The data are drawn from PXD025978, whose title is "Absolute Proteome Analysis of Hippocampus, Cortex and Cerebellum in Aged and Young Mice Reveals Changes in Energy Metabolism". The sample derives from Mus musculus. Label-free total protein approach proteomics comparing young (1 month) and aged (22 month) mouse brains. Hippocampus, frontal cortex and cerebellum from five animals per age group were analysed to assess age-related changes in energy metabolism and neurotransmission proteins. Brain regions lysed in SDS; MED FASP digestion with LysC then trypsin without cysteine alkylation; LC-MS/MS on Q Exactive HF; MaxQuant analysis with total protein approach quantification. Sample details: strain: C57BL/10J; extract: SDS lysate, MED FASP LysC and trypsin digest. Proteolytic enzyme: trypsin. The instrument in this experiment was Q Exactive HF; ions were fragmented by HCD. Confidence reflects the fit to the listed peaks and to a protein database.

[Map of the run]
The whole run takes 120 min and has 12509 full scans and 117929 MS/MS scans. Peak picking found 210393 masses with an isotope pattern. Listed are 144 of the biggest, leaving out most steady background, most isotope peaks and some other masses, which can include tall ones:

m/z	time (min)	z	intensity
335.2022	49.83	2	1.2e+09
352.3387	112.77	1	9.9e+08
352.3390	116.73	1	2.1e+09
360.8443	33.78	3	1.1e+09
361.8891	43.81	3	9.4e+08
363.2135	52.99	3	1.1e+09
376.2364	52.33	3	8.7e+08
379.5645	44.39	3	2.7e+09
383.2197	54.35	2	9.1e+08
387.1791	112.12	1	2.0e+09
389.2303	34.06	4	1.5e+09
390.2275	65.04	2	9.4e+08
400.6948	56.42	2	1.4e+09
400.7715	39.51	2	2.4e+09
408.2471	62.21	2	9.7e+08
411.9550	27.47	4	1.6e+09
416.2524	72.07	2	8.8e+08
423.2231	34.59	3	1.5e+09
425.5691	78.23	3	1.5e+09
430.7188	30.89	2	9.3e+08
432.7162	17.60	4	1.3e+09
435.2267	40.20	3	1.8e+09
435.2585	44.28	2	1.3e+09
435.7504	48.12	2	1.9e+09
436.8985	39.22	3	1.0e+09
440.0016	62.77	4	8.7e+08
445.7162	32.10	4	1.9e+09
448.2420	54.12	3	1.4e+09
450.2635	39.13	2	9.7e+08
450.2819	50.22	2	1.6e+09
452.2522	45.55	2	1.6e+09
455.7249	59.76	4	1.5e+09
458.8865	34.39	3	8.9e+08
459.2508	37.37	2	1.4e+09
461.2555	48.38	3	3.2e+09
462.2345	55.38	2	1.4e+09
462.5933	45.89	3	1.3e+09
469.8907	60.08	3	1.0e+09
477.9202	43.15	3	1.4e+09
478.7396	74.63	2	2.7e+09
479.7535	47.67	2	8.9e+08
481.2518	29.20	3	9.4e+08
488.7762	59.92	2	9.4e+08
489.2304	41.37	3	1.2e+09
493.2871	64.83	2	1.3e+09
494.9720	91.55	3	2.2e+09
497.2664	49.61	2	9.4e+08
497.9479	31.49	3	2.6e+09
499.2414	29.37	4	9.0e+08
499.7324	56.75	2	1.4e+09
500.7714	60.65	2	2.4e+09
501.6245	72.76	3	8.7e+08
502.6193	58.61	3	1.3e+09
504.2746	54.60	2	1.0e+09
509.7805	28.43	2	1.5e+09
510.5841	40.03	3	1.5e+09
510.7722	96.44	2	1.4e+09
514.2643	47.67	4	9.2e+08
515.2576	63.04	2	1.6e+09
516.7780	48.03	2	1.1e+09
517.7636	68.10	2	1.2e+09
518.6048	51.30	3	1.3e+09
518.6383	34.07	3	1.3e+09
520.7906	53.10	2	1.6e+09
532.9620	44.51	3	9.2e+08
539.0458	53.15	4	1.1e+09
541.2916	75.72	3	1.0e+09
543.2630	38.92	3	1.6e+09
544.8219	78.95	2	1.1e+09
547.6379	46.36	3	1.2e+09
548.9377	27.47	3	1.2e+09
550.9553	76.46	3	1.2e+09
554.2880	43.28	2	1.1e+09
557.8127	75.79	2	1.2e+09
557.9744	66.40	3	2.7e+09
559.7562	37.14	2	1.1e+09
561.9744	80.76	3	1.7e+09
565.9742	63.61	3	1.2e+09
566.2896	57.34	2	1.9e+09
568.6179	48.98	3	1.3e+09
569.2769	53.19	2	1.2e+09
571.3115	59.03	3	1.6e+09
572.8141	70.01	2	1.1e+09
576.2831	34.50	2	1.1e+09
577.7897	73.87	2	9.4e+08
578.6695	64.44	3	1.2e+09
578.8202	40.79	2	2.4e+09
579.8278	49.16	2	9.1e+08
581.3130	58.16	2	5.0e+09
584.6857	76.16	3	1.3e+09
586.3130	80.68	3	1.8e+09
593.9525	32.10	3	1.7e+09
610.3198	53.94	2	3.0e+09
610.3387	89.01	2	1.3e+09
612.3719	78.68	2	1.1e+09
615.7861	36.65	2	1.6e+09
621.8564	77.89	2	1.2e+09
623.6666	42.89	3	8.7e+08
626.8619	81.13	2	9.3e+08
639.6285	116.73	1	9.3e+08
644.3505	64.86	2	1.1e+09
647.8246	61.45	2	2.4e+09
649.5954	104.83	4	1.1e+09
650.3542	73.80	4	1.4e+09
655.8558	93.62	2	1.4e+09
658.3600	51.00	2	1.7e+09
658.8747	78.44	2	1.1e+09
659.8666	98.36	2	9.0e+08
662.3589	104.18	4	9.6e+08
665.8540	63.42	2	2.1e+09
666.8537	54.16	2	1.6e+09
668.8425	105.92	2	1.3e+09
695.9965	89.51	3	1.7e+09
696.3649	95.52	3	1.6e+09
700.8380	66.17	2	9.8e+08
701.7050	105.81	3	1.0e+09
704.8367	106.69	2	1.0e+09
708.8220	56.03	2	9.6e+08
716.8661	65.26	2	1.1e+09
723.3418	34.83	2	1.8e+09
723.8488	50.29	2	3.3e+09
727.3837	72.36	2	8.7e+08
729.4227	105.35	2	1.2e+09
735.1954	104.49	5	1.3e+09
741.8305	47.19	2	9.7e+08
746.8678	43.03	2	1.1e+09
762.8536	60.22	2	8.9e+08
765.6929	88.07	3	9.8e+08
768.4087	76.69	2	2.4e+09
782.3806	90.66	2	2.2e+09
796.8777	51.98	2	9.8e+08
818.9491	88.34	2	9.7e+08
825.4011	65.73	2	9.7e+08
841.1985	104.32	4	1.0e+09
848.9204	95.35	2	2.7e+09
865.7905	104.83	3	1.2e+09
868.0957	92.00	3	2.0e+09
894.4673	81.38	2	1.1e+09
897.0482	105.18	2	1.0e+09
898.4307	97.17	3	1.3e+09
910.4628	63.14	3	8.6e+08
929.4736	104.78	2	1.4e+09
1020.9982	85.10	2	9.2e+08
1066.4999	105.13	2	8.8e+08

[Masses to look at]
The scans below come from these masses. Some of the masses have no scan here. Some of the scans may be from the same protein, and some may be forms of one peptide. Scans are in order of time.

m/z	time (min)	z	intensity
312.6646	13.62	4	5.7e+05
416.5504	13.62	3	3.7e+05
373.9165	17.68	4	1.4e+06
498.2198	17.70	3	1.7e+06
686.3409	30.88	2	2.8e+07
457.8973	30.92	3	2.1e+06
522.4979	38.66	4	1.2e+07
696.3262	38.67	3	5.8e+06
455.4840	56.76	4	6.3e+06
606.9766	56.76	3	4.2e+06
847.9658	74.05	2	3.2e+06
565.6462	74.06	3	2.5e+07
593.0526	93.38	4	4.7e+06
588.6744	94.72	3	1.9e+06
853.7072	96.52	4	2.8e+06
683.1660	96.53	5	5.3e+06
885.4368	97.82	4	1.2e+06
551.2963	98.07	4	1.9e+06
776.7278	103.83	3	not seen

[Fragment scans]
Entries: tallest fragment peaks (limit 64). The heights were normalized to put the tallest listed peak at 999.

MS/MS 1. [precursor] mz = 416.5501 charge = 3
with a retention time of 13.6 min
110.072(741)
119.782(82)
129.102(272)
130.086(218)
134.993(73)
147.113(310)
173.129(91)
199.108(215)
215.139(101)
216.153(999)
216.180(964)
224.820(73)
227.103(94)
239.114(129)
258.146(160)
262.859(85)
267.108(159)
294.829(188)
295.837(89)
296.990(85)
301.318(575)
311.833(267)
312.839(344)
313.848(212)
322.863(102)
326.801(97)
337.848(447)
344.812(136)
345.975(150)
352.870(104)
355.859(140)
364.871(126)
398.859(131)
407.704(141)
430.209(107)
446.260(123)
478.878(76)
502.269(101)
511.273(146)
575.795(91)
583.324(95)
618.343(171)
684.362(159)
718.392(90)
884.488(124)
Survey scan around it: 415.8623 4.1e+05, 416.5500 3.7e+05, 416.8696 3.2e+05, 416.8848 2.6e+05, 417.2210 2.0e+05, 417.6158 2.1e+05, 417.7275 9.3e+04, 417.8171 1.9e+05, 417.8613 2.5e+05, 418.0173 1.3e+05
Call: PEHTVTHGLEK (confidence 99%)
Source protein: NudC domain-containing protein 3 (Nudcd3, Q8R1N4)
Explained peaks: y_1 +K = 147.113; y_4 +GLE = 446.260; y_5 +H = 583.324; y_6 +T = 684.362; y_8 +TV = 884.488; y_9++ +H = 511.273; y_10++ +E = 575.795; b_2 +PE = 227.103; b_8++ = 430.209; y_1-H2O = 129.102; y_1-NH3 = 130.086; y_2-H2O = 258.146; y_9-H2O++ = 502.269; a_2 = 199.108; H immonium = 110.072

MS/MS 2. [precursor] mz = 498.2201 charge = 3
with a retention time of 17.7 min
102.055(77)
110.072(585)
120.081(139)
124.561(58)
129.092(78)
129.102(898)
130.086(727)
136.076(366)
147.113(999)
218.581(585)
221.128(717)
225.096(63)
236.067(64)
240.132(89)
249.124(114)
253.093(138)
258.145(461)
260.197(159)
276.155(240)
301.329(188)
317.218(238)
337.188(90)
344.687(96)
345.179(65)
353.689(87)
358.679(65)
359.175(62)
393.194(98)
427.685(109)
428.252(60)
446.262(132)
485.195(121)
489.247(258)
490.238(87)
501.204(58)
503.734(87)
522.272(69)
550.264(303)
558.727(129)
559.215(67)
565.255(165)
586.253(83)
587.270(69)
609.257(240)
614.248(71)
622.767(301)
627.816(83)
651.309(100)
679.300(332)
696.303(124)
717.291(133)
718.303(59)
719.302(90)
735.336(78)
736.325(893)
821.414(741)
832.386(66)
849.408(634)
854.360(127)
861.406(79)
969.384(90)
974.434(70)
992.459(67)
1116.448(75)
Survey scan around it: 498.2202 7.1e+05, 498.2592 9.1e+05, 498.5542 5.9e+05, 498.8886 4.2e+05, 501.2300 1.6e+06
Call: TFDHMARQDDEK (confidence 99%)
Source protein: NudC domain-containing protein 3 (Nudcd3, Q8R1N4)
Explained peaks: y_1 +K = 147.113; y_2 +E = 276.155; y_7 = 861.406; y_8 +M = 992.459; y_9++ +H = 565.255; y_10++ +D = 622.767; y_11++ +F = 696.303; b_2 +TF = 249.124; b_4 +DH = 501.204; b_10++ = 609.257; y_1-H2O = 129.102; y_1-NH3 = 130.086; y_2-H2O = 258.145; y_8-H2O = 974.434; b_5-H2O = 614.248; a_2 = 221.128; E immonium = 102.055; H immonium = 110.072; F immonium = 120.081
Likely co-fragmented peptide: RTYEEGLK/2 at m/z 498.26, with y_2 = 260.197; y_3 = 317.218; y_4 = 446.262; b_4 = 550.264; b_5 = 679.300; b_6 = 736.325; b_7 = 849.408

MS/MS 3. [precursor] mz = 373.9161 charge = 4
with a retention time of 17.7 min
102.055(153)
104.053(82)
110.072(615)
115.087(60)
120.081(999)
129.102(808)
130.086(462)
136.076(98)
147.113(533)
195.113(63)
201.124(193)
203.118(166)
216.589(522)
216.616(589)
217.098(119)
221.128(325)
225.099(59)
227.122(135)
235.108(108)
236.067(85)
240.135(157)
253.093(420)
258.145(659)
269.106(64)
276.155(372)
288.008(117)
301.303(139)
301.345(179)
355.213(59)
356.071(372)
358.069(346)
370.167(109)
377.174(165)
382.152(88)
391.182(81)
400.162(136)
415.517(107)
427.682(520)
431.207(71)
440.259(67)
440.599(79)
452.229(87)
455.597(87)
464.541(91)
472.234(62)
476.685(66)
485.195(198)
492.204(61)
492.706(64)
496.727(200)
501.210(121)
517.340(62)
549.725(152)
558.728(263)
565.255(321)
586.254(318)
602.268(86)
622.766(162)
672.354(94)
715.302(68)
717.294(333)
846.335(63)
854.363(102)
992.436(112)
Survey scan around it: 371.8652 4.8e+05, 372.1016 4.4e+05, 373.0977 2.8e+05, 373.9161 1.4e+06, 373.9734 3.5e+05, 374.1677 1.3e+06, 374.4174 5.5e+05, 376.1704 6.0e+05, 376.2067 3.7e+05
The same neutral mass as scan 2, at another charge and at about the same time. The peaks in common include that scan's b_4, y_1, y_2, y_8, y_9++ and y_10++.
Call: TFDHMARQDDEK (confidence 99%)
Source protein: NudC domain-containing protein 3 (Nudcd3, Q8R1N4)
Explained peaks: y_1 +K = 147.113; y_2 +E = 276.155; y_3 +D = 391.182; y_7++ = 431.207; y_8 +M = 992.436; y_8++ = 496.727; y_9++ +H = 565.255; y_9+++ = 377.174; y_10++ +D = 622.766; y_10+++ = 415.517; y_11+++ +F = 464.541; b_4 = 501.210; y_1-H2O = 129.102; y_1-NH3 = 130.086; y_2-H2O = 258.145; a_2 = 221.128; int(DH-CO) = 225.099; int(DH) = 253.093; int(HM) = 269.106; int(FDH) = 400.162; E immonium = 102.055; M immonium = 104.053; H immonium = 110.072; F immonium = 120.081

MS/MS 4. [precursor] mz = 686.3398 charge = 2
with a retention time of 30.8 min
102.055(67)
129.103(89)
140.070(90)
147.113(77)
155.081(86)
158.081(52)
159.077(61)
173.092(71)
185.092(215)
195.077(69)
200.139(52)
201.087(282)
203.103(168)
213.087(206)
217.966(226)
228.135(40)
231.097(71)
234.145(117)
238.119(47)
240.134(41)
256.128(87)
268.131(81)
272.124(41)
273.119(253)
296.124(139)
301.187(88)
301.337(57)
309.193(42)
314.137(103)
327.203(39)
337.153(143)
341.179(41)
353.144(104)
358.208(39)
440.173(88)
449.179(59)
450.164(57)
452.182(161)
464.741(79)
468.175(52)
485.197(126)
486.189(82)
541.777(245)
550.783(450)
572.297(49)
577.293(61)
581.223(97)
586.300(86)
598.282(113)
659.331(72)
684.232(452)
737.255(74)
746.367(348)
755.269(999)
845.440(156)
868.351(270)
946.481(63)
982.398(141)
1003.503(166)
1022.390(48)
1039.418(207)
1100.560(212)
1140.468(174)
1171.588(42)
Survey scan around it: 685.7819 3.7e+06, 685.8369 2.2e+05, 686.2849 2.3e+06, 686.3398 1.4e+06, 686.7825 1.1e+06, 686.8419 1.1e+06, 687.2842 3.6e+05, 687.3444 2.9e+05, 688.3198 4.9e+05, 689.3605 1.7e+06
Call: AEAPGTVSSAAEGPK (confidence 99%)
Source protein: NudC domain-containing protein 3 (Nudcd3, Q8R1N4)
Explained peaks: y_1 +K = 147.113; y_3 +GP = 301.187; y_6 +AAE = 572.297; y_7 +S = 659.331; y_8 +S = 746.367; y_9 +V = 845.440; y_10 +T = 946.481; y_11 +G = 1003.503; y_12 +P = 1100.560; y_12++ = 550.783; y_13 +A = 1171.588; y_13++ = 586.300; b_2 +AE = 201.087; b_3 +A = 272.124; y_1-H2O = 129.103; y_10-H2O++ = 464.741; y_12-H2O++ = 541.777; y_13-H2O++ = 577.293; a_2 = 173.092; int(PGT-H2O) = 238.119; int(PGT) = 256.128; E immonium = 102.055
Likely co-fragmented peptide: ETTGNIACEDCSK/2 at m/z 685.78, with b_2 = 231.097; y_2 = 234.145; y_3 = 337.153; y_4 = 452.182; y_5 = 581.223; y_6 = 684.232; y_7 = 755.269; y_8 = 868.351; y_9 = 982.398; y_10 = 1039.418; y_11 = 1140.468

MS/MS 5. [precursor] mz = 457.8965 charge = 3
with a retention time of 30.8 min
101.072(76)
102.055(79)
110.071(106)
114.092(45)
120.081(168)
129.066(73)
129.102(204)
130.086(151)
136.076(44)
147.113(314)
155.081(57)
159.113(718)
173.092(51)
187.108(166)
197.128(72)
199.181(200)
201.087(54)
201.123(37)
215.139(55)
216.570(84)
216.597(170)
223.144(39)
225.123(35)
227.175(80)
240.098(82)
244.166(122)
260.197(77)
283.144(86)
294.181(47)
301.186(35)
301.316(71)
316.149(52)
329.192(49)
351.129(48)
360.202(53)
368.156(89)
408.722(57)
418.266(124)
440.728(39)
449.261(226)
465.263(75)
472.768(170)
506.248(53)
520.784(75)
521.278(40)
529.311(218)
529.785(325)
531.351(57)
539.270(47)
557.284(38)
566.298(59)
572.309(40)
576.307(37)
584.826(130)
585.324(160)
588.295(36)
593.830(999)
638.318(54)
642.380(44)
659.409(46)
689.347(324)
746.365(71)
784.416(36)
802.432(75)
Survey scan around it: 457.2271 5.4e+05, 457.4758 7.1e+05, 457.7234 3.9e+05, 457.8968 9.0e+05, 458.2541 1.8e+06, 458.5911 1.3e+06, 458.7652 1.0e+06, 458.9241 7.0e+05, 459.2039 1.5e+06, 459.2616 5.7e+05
The same neutral mass as scan 4, in a different charge state and at about the same time. The peaks in common include that scan's b_2, y_1, y_3, y_6 and y_8.
Call: AEAPGTVSSAAEGPK (confidence 90%)
Source protein: NudC domain-containing protein 3 (Nudcd3, Q8R1N4)
Explained peaks: y_1 +K = 147.113; y_2 +P = 244.166; y_3 +G = 301.186; y_6 +AAE = 572.309; y_8 +SS = 746.365; b_2 +AE = 201.087; y_1-H2O = 129.102; y_1-NH3 = 130.086; a_2 = 173.092; E immonium = 102.055

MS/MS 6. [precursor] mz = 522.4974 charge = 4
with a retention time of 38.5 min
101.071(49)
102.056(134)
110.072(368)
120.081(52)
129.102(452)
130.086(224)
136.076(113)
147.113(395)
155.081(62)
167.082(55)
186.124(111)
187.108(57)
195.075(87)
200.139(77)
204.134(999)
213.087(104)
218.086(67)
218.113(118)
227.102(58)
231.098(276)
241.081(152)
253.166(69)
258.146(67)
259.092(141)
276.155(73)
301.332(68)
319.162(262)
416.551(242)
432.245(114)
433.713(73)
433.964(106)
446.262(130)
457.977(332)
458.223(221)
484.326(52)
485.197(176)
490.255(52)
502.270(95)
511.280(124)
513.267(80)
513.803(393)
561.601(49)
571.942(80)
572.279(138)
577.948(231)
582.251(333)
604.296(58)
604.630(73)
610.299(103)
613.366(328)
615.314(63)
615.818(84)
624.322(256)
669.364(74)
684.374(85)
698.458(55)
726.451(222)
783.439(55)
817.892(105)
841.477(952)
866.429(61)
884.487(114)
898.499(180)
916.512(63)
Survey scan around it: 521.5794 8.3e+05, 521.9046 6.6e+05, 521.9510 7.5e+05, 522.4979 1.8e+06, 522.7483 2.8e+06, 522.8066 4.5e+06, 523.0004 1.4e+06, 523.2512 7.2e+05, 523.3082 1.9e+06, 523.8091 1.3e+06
Against scan 1, the neutral mass is about 839.33 Da heavier. Shared peaks include that scan's y_1, y_4, y_6, y_8 and y_9++.
Call: EEPPGSQDPEHTVTHGLEK (confidence 99%)
Source protein: NudC domain-containing protein 3 (Nudcd3, Q8R1N4)
Explained peaks: y_1 +K = 147.113; y_2 +E = 276.155; y_4 +GL = 446.262; y_6 +TH = 684.374; y_7 +V = 783.439; y_8 +T = 884.487; y_9++ +H = 511.280; y_11++ +PE = 624.322; y_11+++ = 416.551; y_15++ = 817.892; y_16+++ +P = 577.948; y_16++++ = 433.713; y_17+++ +P = 610.299; y_17++++ = 457.977; b_2 +EE = 259.092; y_1-H2O = 129.102; y_1-NH3 = 130.086; y_2-H2O = 258.146; y_9-H2O++ = 502.270; y_11-H2O++ = 615.314; b_2-H2O = 241.081; a_1 = 102.056; a_2 = 231.098; int(PGSQD) = 485.197; int(PPGSQD) = 582.251; Q immonium = 101.071; H immonium = 110.072; y_16++++ iso1 = 433.964; y_17++++ iso1 = 458.223; y_11-H2O++ iso1 = 615.818
Likely co-fragmented peptide: IRTIELDGK/2 at m/z 522.81, with y_2 = 204.134; y_3 = 319.162; y_4 = 432.245; b_4 = 484.326; b_5 = 613.366; b_6 = 726.451; b_7 = 841.477; b_8 = 898.499

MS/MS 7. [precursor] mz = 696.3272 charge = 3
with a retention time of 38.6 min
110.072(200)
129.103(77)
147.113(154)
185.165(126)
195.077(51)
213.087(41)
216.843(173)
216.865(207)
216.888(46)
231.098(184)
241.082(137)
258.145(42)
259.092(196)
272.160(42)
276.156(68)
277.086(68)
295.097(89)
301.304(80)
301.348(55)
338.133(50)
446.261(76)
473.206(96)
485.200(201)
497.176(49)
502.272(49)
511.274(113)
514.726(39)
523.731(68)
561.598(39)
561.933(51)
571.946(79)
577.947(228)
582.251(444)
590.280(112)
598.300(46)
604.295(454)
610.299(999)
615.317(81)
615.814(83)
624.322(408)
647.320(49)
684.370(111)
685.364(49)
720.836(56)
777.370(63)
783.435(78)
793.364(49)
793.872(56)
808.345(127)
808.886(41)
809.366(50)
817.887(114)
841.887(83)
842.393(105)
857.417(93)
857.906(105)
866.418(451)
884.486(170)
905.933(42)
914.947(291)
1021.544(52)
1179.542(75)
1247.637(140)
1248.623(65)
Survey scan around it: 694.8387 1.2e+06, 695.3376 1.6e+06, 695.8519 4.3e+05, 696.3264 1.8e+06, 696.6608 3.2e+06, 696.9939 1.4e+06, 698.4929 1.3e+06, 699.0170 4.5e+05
Same neutral mass as scan 6, in a different charge state and at about the same time. The peaks in common include that scan's y_6, y_7, y_8, y_9++, y_11++, y_15++, y_16+++ and y_17+++.
Call: EEPPGSQDPEHTVTHGLEK (confidence 99%)
Source protein: NudC domain-containing protein 3 (Nudcd3, Q8R1N4)
Explained peaks: y_1 +K = 147.113; y_2 +E = 276.156; y_4 +GL = 446.261; y_6 +TH = 684.370; y_7 +V = 783.435; y_8 +T = 884.486; y_9 +H = 1021.544; y_9++ = 511.274; y_11 +PE = 1247.637; y_11++ = 624.322; y_15++ = 817.887; y_16++ +P = 866.418; y_16+++ = 577.947; y_17++ +P = 914.947; y_17+++ = 610.299; b_2 +EE = 259.092; y_1-H2O = 129.103; y_2-H2O = 258.145; y_9-H2O++ = 502.272; y_11-H2O++ = 615.317; y_11-NH3++ = 615.814; y_15-H2O++ = 808.886; y_16-H2O++ = 857.417; y_16-NH3++ = 857.906; y_17-H2O++ = 905.933; b_2-H2O = 241.082; b_3-H2O = 338.133; a_2 = 231.098; int(DP) = 213.087; int(PGSQD) = 485.200; int(PPGSQD) = 582.251; H immonium = 110.072

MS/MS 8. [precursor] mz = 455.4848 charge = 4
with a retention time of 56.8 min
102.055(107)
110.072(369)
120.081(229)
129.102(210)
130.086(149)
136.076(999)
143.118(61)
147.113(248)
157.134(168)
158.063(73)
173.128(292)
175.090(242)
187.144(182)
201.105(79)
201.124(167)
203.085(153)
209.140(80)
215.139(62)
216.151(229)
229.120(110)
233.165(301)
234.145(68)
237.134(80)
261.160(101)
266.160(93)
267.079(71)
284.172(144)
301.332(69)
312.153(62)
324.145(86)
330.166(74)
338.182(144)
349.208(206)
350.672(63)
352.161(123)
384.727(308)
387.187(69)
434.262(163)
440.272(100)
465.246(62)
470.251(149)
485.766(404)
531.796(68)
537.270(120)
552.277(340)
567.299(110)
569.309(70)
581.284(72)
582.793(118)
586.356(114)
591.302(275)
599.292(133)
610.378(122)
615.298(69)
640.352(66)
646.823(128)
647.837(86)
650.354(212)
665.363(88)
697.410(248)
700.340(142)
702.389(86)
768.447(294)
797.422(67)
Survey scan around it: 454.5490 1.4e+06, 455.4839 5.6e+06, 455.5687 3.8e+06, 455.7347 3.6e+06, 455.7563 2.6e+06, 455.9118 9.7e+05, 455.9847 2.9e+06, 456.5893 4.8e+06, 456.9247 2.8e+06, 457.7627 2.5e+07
Call: VETIGDAYCVASGLHRK (confidence 98%)
Source protein: Guanylate cyclase soluble subunit alpha-2 (Gucy1a2, F8VQK3)
Explained peaks: y_1 +K = 147.113; y_3 +HR = 440.272; y_5 +GL = 610.378; y_6 +S = 697.410; y_6++ = 349.208; y_7 +A = 768.447; y_7++ = 384.727; y_8++ +V = 434.262; y_9++ +C = 485.766; y_10++ +Y = 567.299; b_2 +VE = 229.120; b_3 +T = 330.166; b_6 +IGD = 615.298; y_1-H2O = 129.102; y_1-NH3 = 130.086; b_3-H2O = 312.153; a_2 = 201.124; int(CV-CO) = 175.090; int(TI-CO) = 187.144; int(CV) = 203.085; int(TI) = 215.139; int(YC) = 267.079; int(TIGD) = 387.187; E immonium = 102.055; H immonium = 110.072; Y immonium = 136.076

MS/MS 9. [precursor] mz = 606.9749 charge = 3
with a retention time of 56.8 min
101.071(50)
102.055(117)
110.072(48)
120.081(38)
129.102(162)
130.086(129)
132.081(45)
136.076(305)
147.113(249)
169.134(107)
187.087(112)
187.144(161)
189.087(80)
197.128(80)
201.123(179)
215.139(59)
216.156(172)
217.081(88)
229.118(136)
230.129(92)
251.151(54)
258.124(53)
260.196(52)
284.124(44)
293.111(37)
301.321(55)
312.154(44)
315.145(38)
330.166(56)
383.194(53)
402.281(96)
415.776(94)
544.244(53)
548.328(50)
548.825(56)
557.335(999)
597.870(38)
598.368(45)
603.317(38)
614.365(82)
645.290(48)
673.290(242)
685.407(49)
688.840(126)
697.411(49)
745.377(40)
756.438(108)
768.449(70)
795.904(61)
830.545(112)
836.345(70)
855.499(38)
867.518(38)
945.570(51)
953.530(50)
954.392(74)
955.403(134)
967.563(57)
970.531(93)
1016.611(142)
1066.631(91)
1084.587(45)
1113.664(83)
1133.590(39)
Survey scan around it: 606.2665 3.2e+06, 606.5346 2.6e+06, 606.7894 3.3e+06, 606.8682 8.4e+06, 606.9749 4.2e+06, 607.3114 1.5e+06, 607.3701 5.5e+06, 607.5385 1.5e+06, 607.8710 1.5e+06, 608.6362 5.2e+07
The same neutral mass as scan 8, at another charge and at about the same time. Shared peaks include that scan's b_2, b_3, y_1, y_6 and y_7.
Call: VETIGDAYCVASGLHRK (confidence 99%)
Source protein: Guanylate cyclase soluble subunit alpha-2 (Gucy1a2, F8VQK3)
Explained peaks: y_1 +K = 147.113; y_6 = 697.411; y_7 +A = 768.449; y_8 +V = 867.518; y_9 +C = 970.531; y_10 +Y = 1133.590; y_13++ +GDA = 688.840; y_14++ +I = 745.377; y_15++ +T = 795.904; b_2 +VE = 229.118; b_3 +T = 330.166; y_1-H2O = 129.102; y_1-NH3 = 130.086; b_3-H2O = 312.154; a_2 = 201.123; E immonium = 102.055; H immonium = 110.072; Y immonium = 136.076
Likely co-fragmented peptide: VPADIRLTSIK/2 at m/z 606.87, with b_2 = 197.128; y_2 = 260.196; b_4 = 383.194; y_7 = 830.545; y_8 = 945.570; y_9 = 1016.611; b_10 = 1066.631; y_10 = 1113.664

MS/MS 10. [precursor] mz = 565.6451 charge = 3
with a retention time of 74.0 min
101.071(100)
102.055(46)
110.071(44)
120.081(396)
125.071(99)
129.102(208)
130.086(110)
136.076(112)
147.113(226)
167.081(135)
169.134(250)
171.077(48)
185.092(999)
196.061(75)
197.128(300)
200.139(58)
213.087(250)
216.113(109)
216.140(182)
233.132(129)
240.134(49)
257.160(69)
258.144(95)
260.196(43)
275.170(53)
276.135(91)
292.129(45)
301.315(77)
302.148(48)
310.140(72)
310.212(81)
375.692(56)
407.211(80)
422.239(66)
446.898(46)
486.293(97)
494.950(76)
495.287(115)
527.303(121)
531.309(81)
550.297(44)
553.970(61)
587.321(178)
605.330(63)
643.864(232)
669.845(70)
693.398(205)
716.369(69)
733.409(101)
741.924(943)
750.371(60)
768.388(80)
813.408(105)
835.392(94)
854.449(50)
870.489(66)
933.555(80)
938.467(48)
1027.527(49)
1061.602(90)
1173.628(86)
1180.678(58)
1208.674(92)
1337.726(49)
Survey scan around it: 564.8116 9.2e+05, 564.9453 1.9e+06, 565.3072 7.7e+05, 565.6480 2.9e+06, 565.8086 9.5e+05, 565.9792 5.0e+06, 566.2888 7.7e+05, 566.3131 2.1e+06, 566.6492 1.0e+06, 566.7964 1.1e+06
Call: DPPVLPRIQEQFQK (confidence 99%)
Source protein: NudC domain-containing protein 3 (Nudcd3, Q8R1N4)
Explained peaks: y_1 +K = 147.113; y_2 +Q = 275.170; y_3 +F = 422.239; y_4 +Q = 550.297; y_9 = 1173.628; y_9++ = 587.321; y_10++ +L = 643.864; y_11++ +V = 693.398; y_12++ +P = 741.924; y_12+++ = 494.950; y_13+++ +P = 527.303; b_2 +DP = 213.087; b_3 +P = 310.140; y_1-H2O = 129.102; y_1-NH3 = 130.086; y_2-H2O = 257.160; y_2-NH3 = 258.144; y_12-NH3++ = 733.409; b_3-H2O = 292.129; a_2 = 185.092; int(PV-CO) = 169.134; int(PV) = 197.128; int(QF) = 276.135; int(PVL) = 310.212; Q immonium = 101.071; E immonium = 102.055; F immonium = 120.081; y_12+++ iso1 = 495.287

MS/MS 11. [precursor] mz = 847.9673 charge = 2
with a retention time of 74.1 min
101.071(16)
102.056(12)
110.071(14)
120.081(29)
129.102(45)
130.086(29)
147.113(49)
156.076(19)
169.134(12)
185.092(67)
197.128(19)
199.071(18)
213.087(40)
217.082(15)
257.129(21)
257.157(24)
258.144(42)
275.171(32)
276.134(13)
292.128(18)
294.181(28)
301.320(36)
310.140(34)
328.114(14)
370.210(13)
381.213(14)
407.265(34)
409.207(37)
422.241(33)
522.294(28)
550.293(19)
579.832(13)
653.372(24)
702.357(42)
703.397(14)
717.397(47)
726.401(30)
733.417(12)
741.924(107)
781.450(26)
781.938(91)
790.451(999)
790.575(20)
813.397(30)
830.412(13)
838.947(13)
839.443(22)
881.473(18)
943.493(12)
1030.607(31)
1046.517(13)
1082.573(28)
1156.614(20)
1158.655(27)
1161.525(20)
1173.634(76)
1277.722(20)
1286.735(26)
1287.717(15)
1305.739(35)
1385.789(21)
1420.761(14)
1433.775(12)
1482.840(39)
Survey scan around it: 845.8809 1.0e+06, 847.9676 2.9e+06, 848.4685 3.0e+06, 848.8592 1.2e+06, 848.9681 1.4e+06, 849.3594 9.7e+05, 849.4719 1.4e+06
The same neutral mass as scan 10, at another charge and at about the same time. Recurring here: scan 10's b_2, b_3, y_1, y_2, y_3, y_4, y_9 and y_12++.
Call: DPPVLPRIQEQFQK (confidence 99%)
Source protein: NudC domain-containing protein 3 (Nudcd3, Q8R1N4)
Explained peaks: y_1 +K = 147.113; y_2 +Q = 275.171; y_3 +F = 422.241; y_4 +Q = 550.293; y_9 = 1173.634; y_11 +VL = 1385.789; y_12 +P = 1482.840; y_12++ = 741.924; y_13++ +P = 790.451; b_2 +DP = 213.087; b_3 +P = 310.140; b_4 +V = 409.207; b_5 +L = 522.294; b_12 = 1420.761; y_1-H2O = 129.102; y_1-NH3 = 130.086; y_2-NH3 = 258.144; y_9-NH3 = 1156.614; y_12-NH3++ = 733.417; y_13-H2O++ = 781.450; y_13-NH3++ = 781.938; b_3-H2O = 292.128; a_2 = 185.092; a_4 = 381.213; precursor-NH3++ = 839.443; int(PV-CO) = 169.134; int(PV) = 197.128; int(QF) = 276.134; int(PPV) = 294.181; int(PPVL) = 407.265; Q immonium = 101.071; E immonium = 102.056; F immonium = 120.081

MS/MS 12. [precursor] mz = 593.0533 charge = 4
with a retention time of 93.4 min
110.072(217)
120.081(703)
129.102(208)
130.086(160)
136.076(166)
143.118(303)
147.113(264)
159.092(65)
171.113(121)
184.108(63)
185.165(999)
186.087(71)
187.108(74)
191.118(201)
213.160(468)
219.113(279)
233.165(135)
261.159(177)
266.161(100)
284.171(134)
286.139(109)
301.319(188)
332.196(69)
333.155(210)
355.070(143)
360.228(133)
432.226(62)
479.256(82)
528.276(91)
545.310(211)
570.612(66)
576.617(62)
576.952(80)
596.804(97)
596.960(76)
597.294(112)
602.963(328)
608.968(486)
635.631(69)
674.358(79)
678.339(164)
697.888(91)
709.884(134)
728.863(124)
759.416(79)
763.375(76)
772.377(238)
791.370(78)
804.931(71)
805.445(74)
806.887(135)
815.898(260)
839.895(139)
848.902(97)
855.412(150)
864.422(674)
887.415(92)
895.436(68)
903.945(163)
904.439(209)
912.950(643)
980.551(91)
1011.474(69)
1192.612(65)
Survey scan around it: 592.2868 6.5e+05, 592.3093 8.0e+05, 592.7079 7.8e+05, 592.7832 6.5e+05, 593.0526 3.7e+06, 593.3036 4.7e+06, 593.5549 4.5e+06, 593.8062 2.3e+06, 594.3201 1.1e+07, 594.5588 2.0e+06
Call: VLFANPPSSTYEEALRYFHK (confidence 99%)
Source protein: Regulator of microtubule dynamics protein 1 (Rmdn1, Q9DCV4)
Explained peaks: y_1 +K = 147.113; y_2 +H = 284.171; y_9 = 1192.612; y_9++ = 596.804; y_10++ +Y = 678.339; y_11++ +T = 728.863; y_12++ +S = 772.377; y_13++ +S = 815.898; y_14++ +P = 864.422; y_14+++ = 576.617; y_15++ +P = 912.950; y_15+++ = 608.968; b_2 +VL = 213.160; b_3 +F = 360.228; b_5 +AN = 545.310; y_1-H2O = 129.102; y_1-NH3 = 130.086; y_2-H2O = 266.161; y_12-H2O++ = 763.375; y_13-H2O++ = 806.887; y_14-H2O++ = 855.412; y_15-H2O++ = 903.945; y_15-NH3++ = 904.439; b_5-NH3 = 528.276; a_2 = 185.165; int(AN) = 186.087; int(FA-CO) = 191.118; int(FA) = 219.113; int(LF-CO) = 233.165; int(LF) = 261.159; int(LFA) = 332.196; int(FAN) = 333.155; H immonium = 110.072; F immonium = 120.081; Y immonium = 136.076; y_14+++ iso1 = 576.952

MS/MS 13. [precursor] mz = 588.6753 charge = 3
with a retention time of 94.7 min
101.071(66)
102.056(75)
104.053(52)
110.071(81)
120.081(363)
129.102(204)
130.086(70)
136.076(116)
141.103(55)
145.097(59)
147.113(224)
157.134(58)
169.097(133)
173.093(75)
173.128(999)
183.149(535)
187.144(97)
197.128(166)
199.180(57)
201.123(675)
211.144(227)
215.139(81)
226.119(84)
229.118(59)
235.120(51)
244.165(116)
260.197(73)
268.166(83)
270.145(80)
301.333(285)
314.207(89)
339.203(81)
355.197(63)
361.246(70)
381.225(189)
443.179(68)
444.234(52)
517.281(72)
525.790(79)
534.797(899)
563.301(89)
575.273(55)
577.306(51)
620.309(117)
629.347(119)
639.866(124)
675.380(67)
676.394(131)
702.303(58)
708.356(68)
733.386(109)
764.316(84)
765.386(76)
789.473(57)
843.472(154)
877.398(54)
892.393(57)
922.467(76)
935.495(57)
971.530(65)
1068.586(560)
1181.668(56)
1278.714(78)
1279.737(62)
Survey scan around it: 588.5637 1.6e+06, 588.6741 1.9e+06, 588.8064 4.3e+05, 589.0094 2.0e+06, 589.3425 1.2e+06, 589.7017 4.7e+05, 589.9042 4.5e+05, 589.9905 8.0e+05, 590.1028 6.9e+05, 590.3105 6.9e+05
Call: SLLTAPLPQTIHMTLK (confidence 99%)
Source protein: Guanylate cyclase soluble subunit alpha-2 (Gucy1a2, F8VQK3)
Explained peaks: y_1 +K = 147.113; y_2 +L = 260.197; y_3 +T = 361.246; y_5 +HM = 629.347; y_7 +TI = 843.472; y_8 +Q = 971.530; y_9 +P = 1068.586; y_9++ = 534.797; y_10 +L = 1181.668; y_11 +P = 1278.714; y_11++ = 639.866; y_12++ +A = 675.380; b_2 +SL = 201.123; b_3 +L = 314.207; y_1-H2O = 129.102; y_1-NH3 = 130.086; y_9-H2O++ = 525.790; a_2 = 173.128; int(AP-CO) = 141.103; int(TA-CO) = 145.097; int(AP) = 169.097; int(TA) = 173.093; int(PL-CO) = 183.149; int(LT-CO) = 187.144; int(LT-H2O) = 197.128; int(PL) = 211.144; int(LT) = 215.139; int(PQ) = 226.119; int(TAP) = 270.145; int(LPQ) = 339.203; int(PQTIH) = 577.306; Q immonium = 101.071; M immonium = 104.053; H immonium = 110.071

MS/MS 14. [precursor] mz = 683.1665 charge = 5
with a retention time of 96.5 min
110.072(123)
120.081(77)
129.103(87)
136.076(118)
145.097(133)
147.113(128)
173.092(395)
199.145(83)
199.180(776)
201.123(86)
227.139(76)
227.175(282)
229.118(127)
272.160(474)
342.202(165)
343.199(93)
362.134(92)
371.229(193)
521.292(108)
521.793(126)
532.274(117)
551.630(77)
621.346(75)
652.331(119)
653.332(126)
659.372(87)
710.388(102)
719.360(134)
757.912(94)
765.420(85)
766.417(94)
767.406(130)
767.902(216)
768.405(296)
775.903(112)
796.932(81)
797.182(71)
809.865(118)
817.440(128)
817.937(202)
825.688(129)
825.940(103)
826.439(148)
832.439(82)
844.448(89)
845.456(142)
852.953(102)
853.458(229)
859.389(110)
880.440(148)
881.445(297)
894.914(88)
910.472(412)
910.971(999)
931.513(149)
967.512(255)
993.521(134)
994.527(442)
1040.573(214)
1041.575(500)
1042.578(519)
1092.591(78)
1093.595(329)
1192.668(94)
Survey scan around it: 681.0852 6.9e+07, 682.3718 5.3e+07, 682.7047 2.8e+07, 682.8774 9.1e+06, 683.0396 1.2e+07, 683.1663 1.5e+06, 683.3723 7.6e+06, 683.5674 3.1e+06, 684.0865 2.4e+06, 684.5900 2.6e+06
Call: LDELMGRGLHLSDIPIHDATRDVILVGEQAK (confidence 60%)
Source protein: Guanylate cyclase soluble subunit alpha-2 (Gucy1a2, F8VQK3), if the peptide is right
Explained peaks: y_1 +K = 147.113; y_5 = 532.274; y_14++ = 757.912; y_15++ +H = 826.439; y_17++ +PI = 931.513; y_17+++ = 621.346; b_2 +LD = 229.118; b_13++ = 719.360; b_14++ +I = 775.903; y_1-H2O = 129.103; y_15-H2O++ = 817.440; b_12-NH3++ = 653.332; a_2 = 201.123; H immonium = 110.072; y_15-H2O++ iso1 = 817.937
Likely co-fragmented peptide: TAVVIDLGEAFTK/2 at m/z 682.38, with b_2 = 173.092; b_3 = 272.160; b_4 = 371.229; y_6 = 652.331; y_8 = 880.440; y_9 = 993.521; y_10 = 1092.591

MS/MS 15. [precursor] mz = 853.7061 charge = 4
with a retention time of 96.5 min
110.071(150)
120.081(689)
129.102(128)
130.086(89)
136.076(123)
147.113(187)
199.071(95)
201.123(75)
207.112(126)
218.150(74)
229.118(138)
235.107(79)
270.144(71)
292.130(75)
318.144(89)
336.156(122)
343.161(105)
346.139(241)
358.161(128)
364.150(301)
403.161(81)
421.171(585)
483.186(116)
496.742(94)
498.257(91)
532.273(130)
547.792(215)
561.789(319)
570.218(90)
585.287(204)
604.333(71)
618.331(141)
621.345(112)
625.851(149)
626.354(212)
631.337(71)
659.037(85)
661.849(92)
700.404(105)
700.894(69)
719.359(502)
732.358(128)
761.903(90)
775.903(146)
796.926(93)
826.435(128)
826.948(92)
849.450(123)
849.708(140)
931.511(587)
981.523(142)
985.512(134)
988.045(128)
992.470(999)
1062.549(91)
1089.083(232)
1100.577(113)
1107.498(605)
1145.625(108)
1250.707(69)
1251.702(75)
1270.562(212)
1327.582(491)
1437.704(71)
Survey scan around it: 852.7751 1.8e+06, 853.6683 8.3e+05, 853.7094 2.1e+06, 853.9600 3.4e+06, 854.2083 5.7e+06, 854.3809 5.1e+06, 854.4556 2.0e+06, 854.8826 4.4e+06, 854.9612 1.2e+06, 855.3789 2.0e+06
Call: LDELMGRGLHLSDIPIHDATRDVILVGEQAK (confidence 90%)
Source protein: Guanylate cyclase soluble subunit alpha-2 (Gucy1a2, F8VQK3)
Explained peaks: y_1 +K = 147.113; y_2 +A = 218.150; y_5 +GEQ = 532.273; y_6 +V = 631.337; y_13++ = 700.404; y_15++ +HD = 826.435; y_17++ +PI = 931.511; y_17+++ = 621.345; y_18++ +I = 988.045; y_18+++ = 659.037; y_20++ +SD = 1089.083; y_21++ +L = 1145.625; b_2 +LD = 229.118; b_3 +E = 358.161; b_9 = 985.512; b_10++ +H = 561.789; b_11++ +L = 618.331; b_12++ +S = 661.849; b_13 +D = 1437.704; b_13++ = 719.359; b_14++ +I = 775.903; y_1-H2O = 129.102; y_1-NH3 = 130.086; a_2 = 201.123; precursor-NH3++++ = 849.450; H immonium = 110.071

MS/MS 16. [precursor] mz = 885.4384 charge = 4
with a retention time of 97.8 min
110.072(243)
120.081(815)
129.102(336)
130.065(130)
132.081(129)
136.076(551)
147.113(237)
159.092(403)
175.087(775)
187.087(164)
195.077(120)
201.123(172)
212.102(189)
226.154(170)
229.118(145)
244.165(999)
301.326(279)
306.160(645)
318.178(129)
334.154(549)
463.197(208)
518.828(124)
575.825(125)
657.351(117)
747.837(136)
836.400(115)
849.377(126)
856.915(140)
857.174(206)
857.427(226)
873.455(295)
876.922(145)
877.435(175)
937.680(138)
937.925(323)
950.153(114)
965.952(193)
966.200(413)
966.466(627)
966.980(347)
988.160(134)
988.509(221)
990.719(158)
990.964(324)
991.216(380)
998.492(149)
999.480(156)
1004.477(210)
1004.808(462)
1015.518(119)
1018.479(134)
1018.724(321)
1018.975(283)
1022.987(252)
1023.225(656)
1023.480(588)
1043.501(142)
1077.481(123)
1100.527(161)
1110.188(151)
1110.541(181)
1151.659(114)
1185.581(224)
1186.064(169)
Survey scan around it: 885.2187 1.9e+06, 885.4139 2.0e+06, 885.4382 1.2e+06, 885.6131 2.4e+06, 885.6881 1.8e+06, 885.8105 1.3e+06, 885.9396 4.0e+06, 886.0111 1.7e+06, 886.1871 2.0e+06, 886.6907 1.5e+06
Call: NPDSYNGAIRENYIWSQDYTDLEVRVPVPK (confidence 90%)
Source protein: NudC domain-containing protein 3 (Nudcd3, Q8R1N4)
Explained peaks: y_1 +K = 147.113; y_2 +P = 244.165; y_9++ = 518.828; y_10 +D = 1151.659; y_15++ = 873.455; y_24+++ = 950.153; y_25+++ +N = 988.160; b_2 +NP = 212.102; b_13++ = 747.837; y_1-H2O = 129.102; y_2-H2O = 226.154; b_2-NH3 = 195.077; Y immonium = 136.076; W immonium = 159.092

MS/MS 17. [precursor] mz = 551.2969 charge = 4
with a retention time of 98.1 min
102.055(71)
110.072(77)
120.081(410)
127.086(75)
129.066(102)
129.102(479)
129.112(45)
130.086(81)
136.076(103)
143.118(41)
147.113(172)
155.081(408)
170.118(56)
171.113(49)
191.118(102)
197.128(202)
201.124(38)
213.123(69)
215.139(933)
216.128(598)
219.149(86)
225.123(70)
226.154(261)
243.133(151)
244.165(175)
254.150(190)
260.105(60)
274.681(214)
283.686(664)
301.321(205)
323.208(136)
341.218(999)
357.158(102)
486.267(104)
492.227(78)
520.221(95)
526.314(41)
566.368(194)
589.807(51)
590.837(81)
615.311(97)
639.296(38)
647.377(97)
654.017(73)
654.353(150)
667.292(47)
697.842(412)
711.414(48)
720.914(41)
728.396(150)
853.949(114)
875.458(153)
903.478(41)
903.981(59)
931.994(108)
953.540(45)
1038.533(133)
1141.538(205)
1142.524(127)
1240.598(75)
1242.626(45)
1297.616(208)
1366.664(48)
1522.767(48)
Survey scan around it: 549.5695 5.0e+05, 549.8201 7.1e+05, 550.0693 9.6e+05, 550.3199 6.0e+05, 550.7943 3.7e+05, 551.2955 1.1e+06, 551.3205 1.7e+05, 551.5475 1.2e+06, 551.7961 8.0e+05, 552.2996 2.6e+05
Call: EIPGVCYFLELRTDPKPPK (confidence 99%)
Source protein: Guanylate cyclase soluble subunit alpha-2 (Gucy1a2, F8VQK3)
Explained peaks: y_1 +K = 147.113; y_2 +P = 244.165; y_3 +P = 341.218; y_3++ = 171.113; y_5 +PK = 566.368; y_5++ = 283.686; y_9++ = 526.314; y_10++ +E = 590.837; y_11++ +L = 647.377; y_12++ +F = 720.914; y_14++ +CY = 853.949; y_15++ +V = 903.478; y_16++ +G = 931.994; y_17+++ +P = 654.017; b_2 +EI = 243.133; y_1-H2O = 129.102; y_1-NH3 = 130.086; y_2-H2O = 226.154; y_3-H2O = 323.208; b_2-H2O = 225.123; a_1 = 102.055; a_2 = 215.139; int(PG-CO) = 127.086; int(PG) = 155.081; int(PGV) = 254.150; int(GVC) = 260.105; int(PGVC) = 357.158; int(LRTD) = 486.267; int(PGVCY) = 520.221; int(PGVCYF) = 667.292; F immonium = 120.081; R immonium = 129.112; Y immonium = 136.076; y_17+++ iso1 = 654.353; y_15++ iso1 = 903.981

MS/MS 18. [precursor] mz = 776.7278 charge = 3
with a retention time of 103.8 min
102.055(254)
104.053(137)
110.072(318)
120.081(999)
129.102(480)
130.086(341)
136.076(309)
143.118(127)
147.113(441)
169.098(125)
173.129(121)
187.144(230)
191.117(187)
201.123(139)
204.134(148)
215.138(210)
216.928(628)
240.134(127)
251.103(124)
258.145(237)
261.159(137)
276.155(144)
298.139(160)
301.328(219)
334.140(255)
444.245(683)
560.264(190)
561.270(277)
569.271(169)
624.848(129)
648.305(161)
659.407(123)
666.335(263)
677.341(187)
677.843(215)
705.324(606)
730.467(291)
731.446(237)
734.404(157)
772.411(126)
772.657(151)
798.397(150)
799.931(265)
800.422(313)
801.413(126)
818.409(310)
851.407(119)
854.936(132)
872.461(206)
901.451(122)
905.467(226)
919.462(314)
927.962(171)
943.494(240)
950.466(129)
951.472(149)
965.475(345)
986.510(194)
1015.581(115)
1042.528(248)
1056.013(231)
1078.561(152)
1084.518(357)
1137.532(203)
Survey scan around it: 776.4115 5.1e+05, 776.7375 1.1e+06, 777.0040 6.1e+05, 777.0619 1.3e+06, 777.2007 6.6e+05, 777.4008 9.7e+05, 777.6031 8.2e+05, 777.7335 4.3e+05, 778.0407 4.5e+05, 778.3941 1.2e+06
Call: GQMIHVPESSAILFLGSPCVDK (confidence 90%)
Source protein: Guanylate cyclase soluble subunit alpha-2 (Gucy1a2, F8VQK3)
Explained peaks: y_1 +K = 147.113; y_5 = 561.270; y_6 +S = 648.305; y_7 +G = 705.324; y_8 +L = 818.409; y_9 +F = 965.475; y_10 +L = 1078.561; b_6 = 666.335; b_11 = 1137.532; b_11++ = 569.271; y_1-H2O = 129.102; y_1-NH3 = 130.086; y_17-H2O++ = 872.461; b_11-H2O++ = 560.264; int(LGS-H2O) = 240.134; int(LGS) = 258.145; E immonium = 102.055; M immonium = 104.053; H immonium = 110.072; F immonium = 120.081

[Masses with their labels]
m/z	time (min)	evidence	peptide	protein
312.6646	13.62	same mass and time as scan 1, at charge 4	PEHTVTHGLEK	Nudcd3
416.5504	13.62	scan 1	PEHTVTHGLEK	Nudcd3
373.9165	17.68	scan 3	TFDHMARQDDEK	Nudcd3
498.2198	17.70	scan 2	TFDHMARQDDEK	Nudcd3
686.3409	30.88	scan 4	AEAPGTVSSAAEGPK	Nudcd3
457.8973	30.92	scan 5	AEAPGTVSSAAEGPK	Nudcd3
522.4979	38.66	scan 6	EEPPGSQDPEHTVTHGLEK	Nudcd3
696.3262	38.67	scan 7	EEPPGSQDPEHTVTHGLEK	Nudcd3
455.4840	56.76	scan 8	VETIGDAYCVASGLHRK	Gucy1a2
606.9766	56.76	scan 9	VETIGDAYCVASGLHRK	Gucy1a2
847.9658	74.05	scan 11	DPPVLPRIQEQFQK	Nudcd3
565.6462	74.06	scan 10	DPPVLPRIQEQFQK	Nudcd3
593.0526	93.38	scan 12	VLFANPPSSTYEEALRYFHK	Rmdn1
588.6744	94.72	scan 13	SLLTAPLPQTIHMTLK	Gucy1a2
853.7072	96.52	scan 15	LDELMGRGLHLSDIPIHDATRDVILVGEQAK	Gucy1a2
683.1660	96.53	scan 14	LDELMGRGLHLSDIPIHDATRDVILVGEQAK (uncertain)	Gucy1a2, if the peptide is right
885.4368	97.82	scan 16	NPDSYNGAIRENYIWSQDYTDLEVRVPVPK	Nudcd3
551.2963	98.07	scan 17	EIPGVCYFLELRTDPKPPK	Gucy1a2
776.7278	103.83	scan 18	GQMIHVPESSAILFLGSPCVDK	Gucy1a2

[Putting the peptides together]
- Scans 1, 2, 3, 4, 5, 6, 7, 10, 11 and 16: 6 peptides of NudC domain-containing protein 3 (Nudcd3, Q8R1N4). These scans cover residues 68-79 and 132-209 of its 363 residues.
- Scans 8, 9, 13, 15, 17 and 18: 5 peptides of Guanylate cyclase soluble subunit alpha-2 (Gucy1a2, F8VQK3). These scans cover residues 93-108, 406-458, 563-579 and 687-705 of its 730 residues. Scan 14 may belong here too.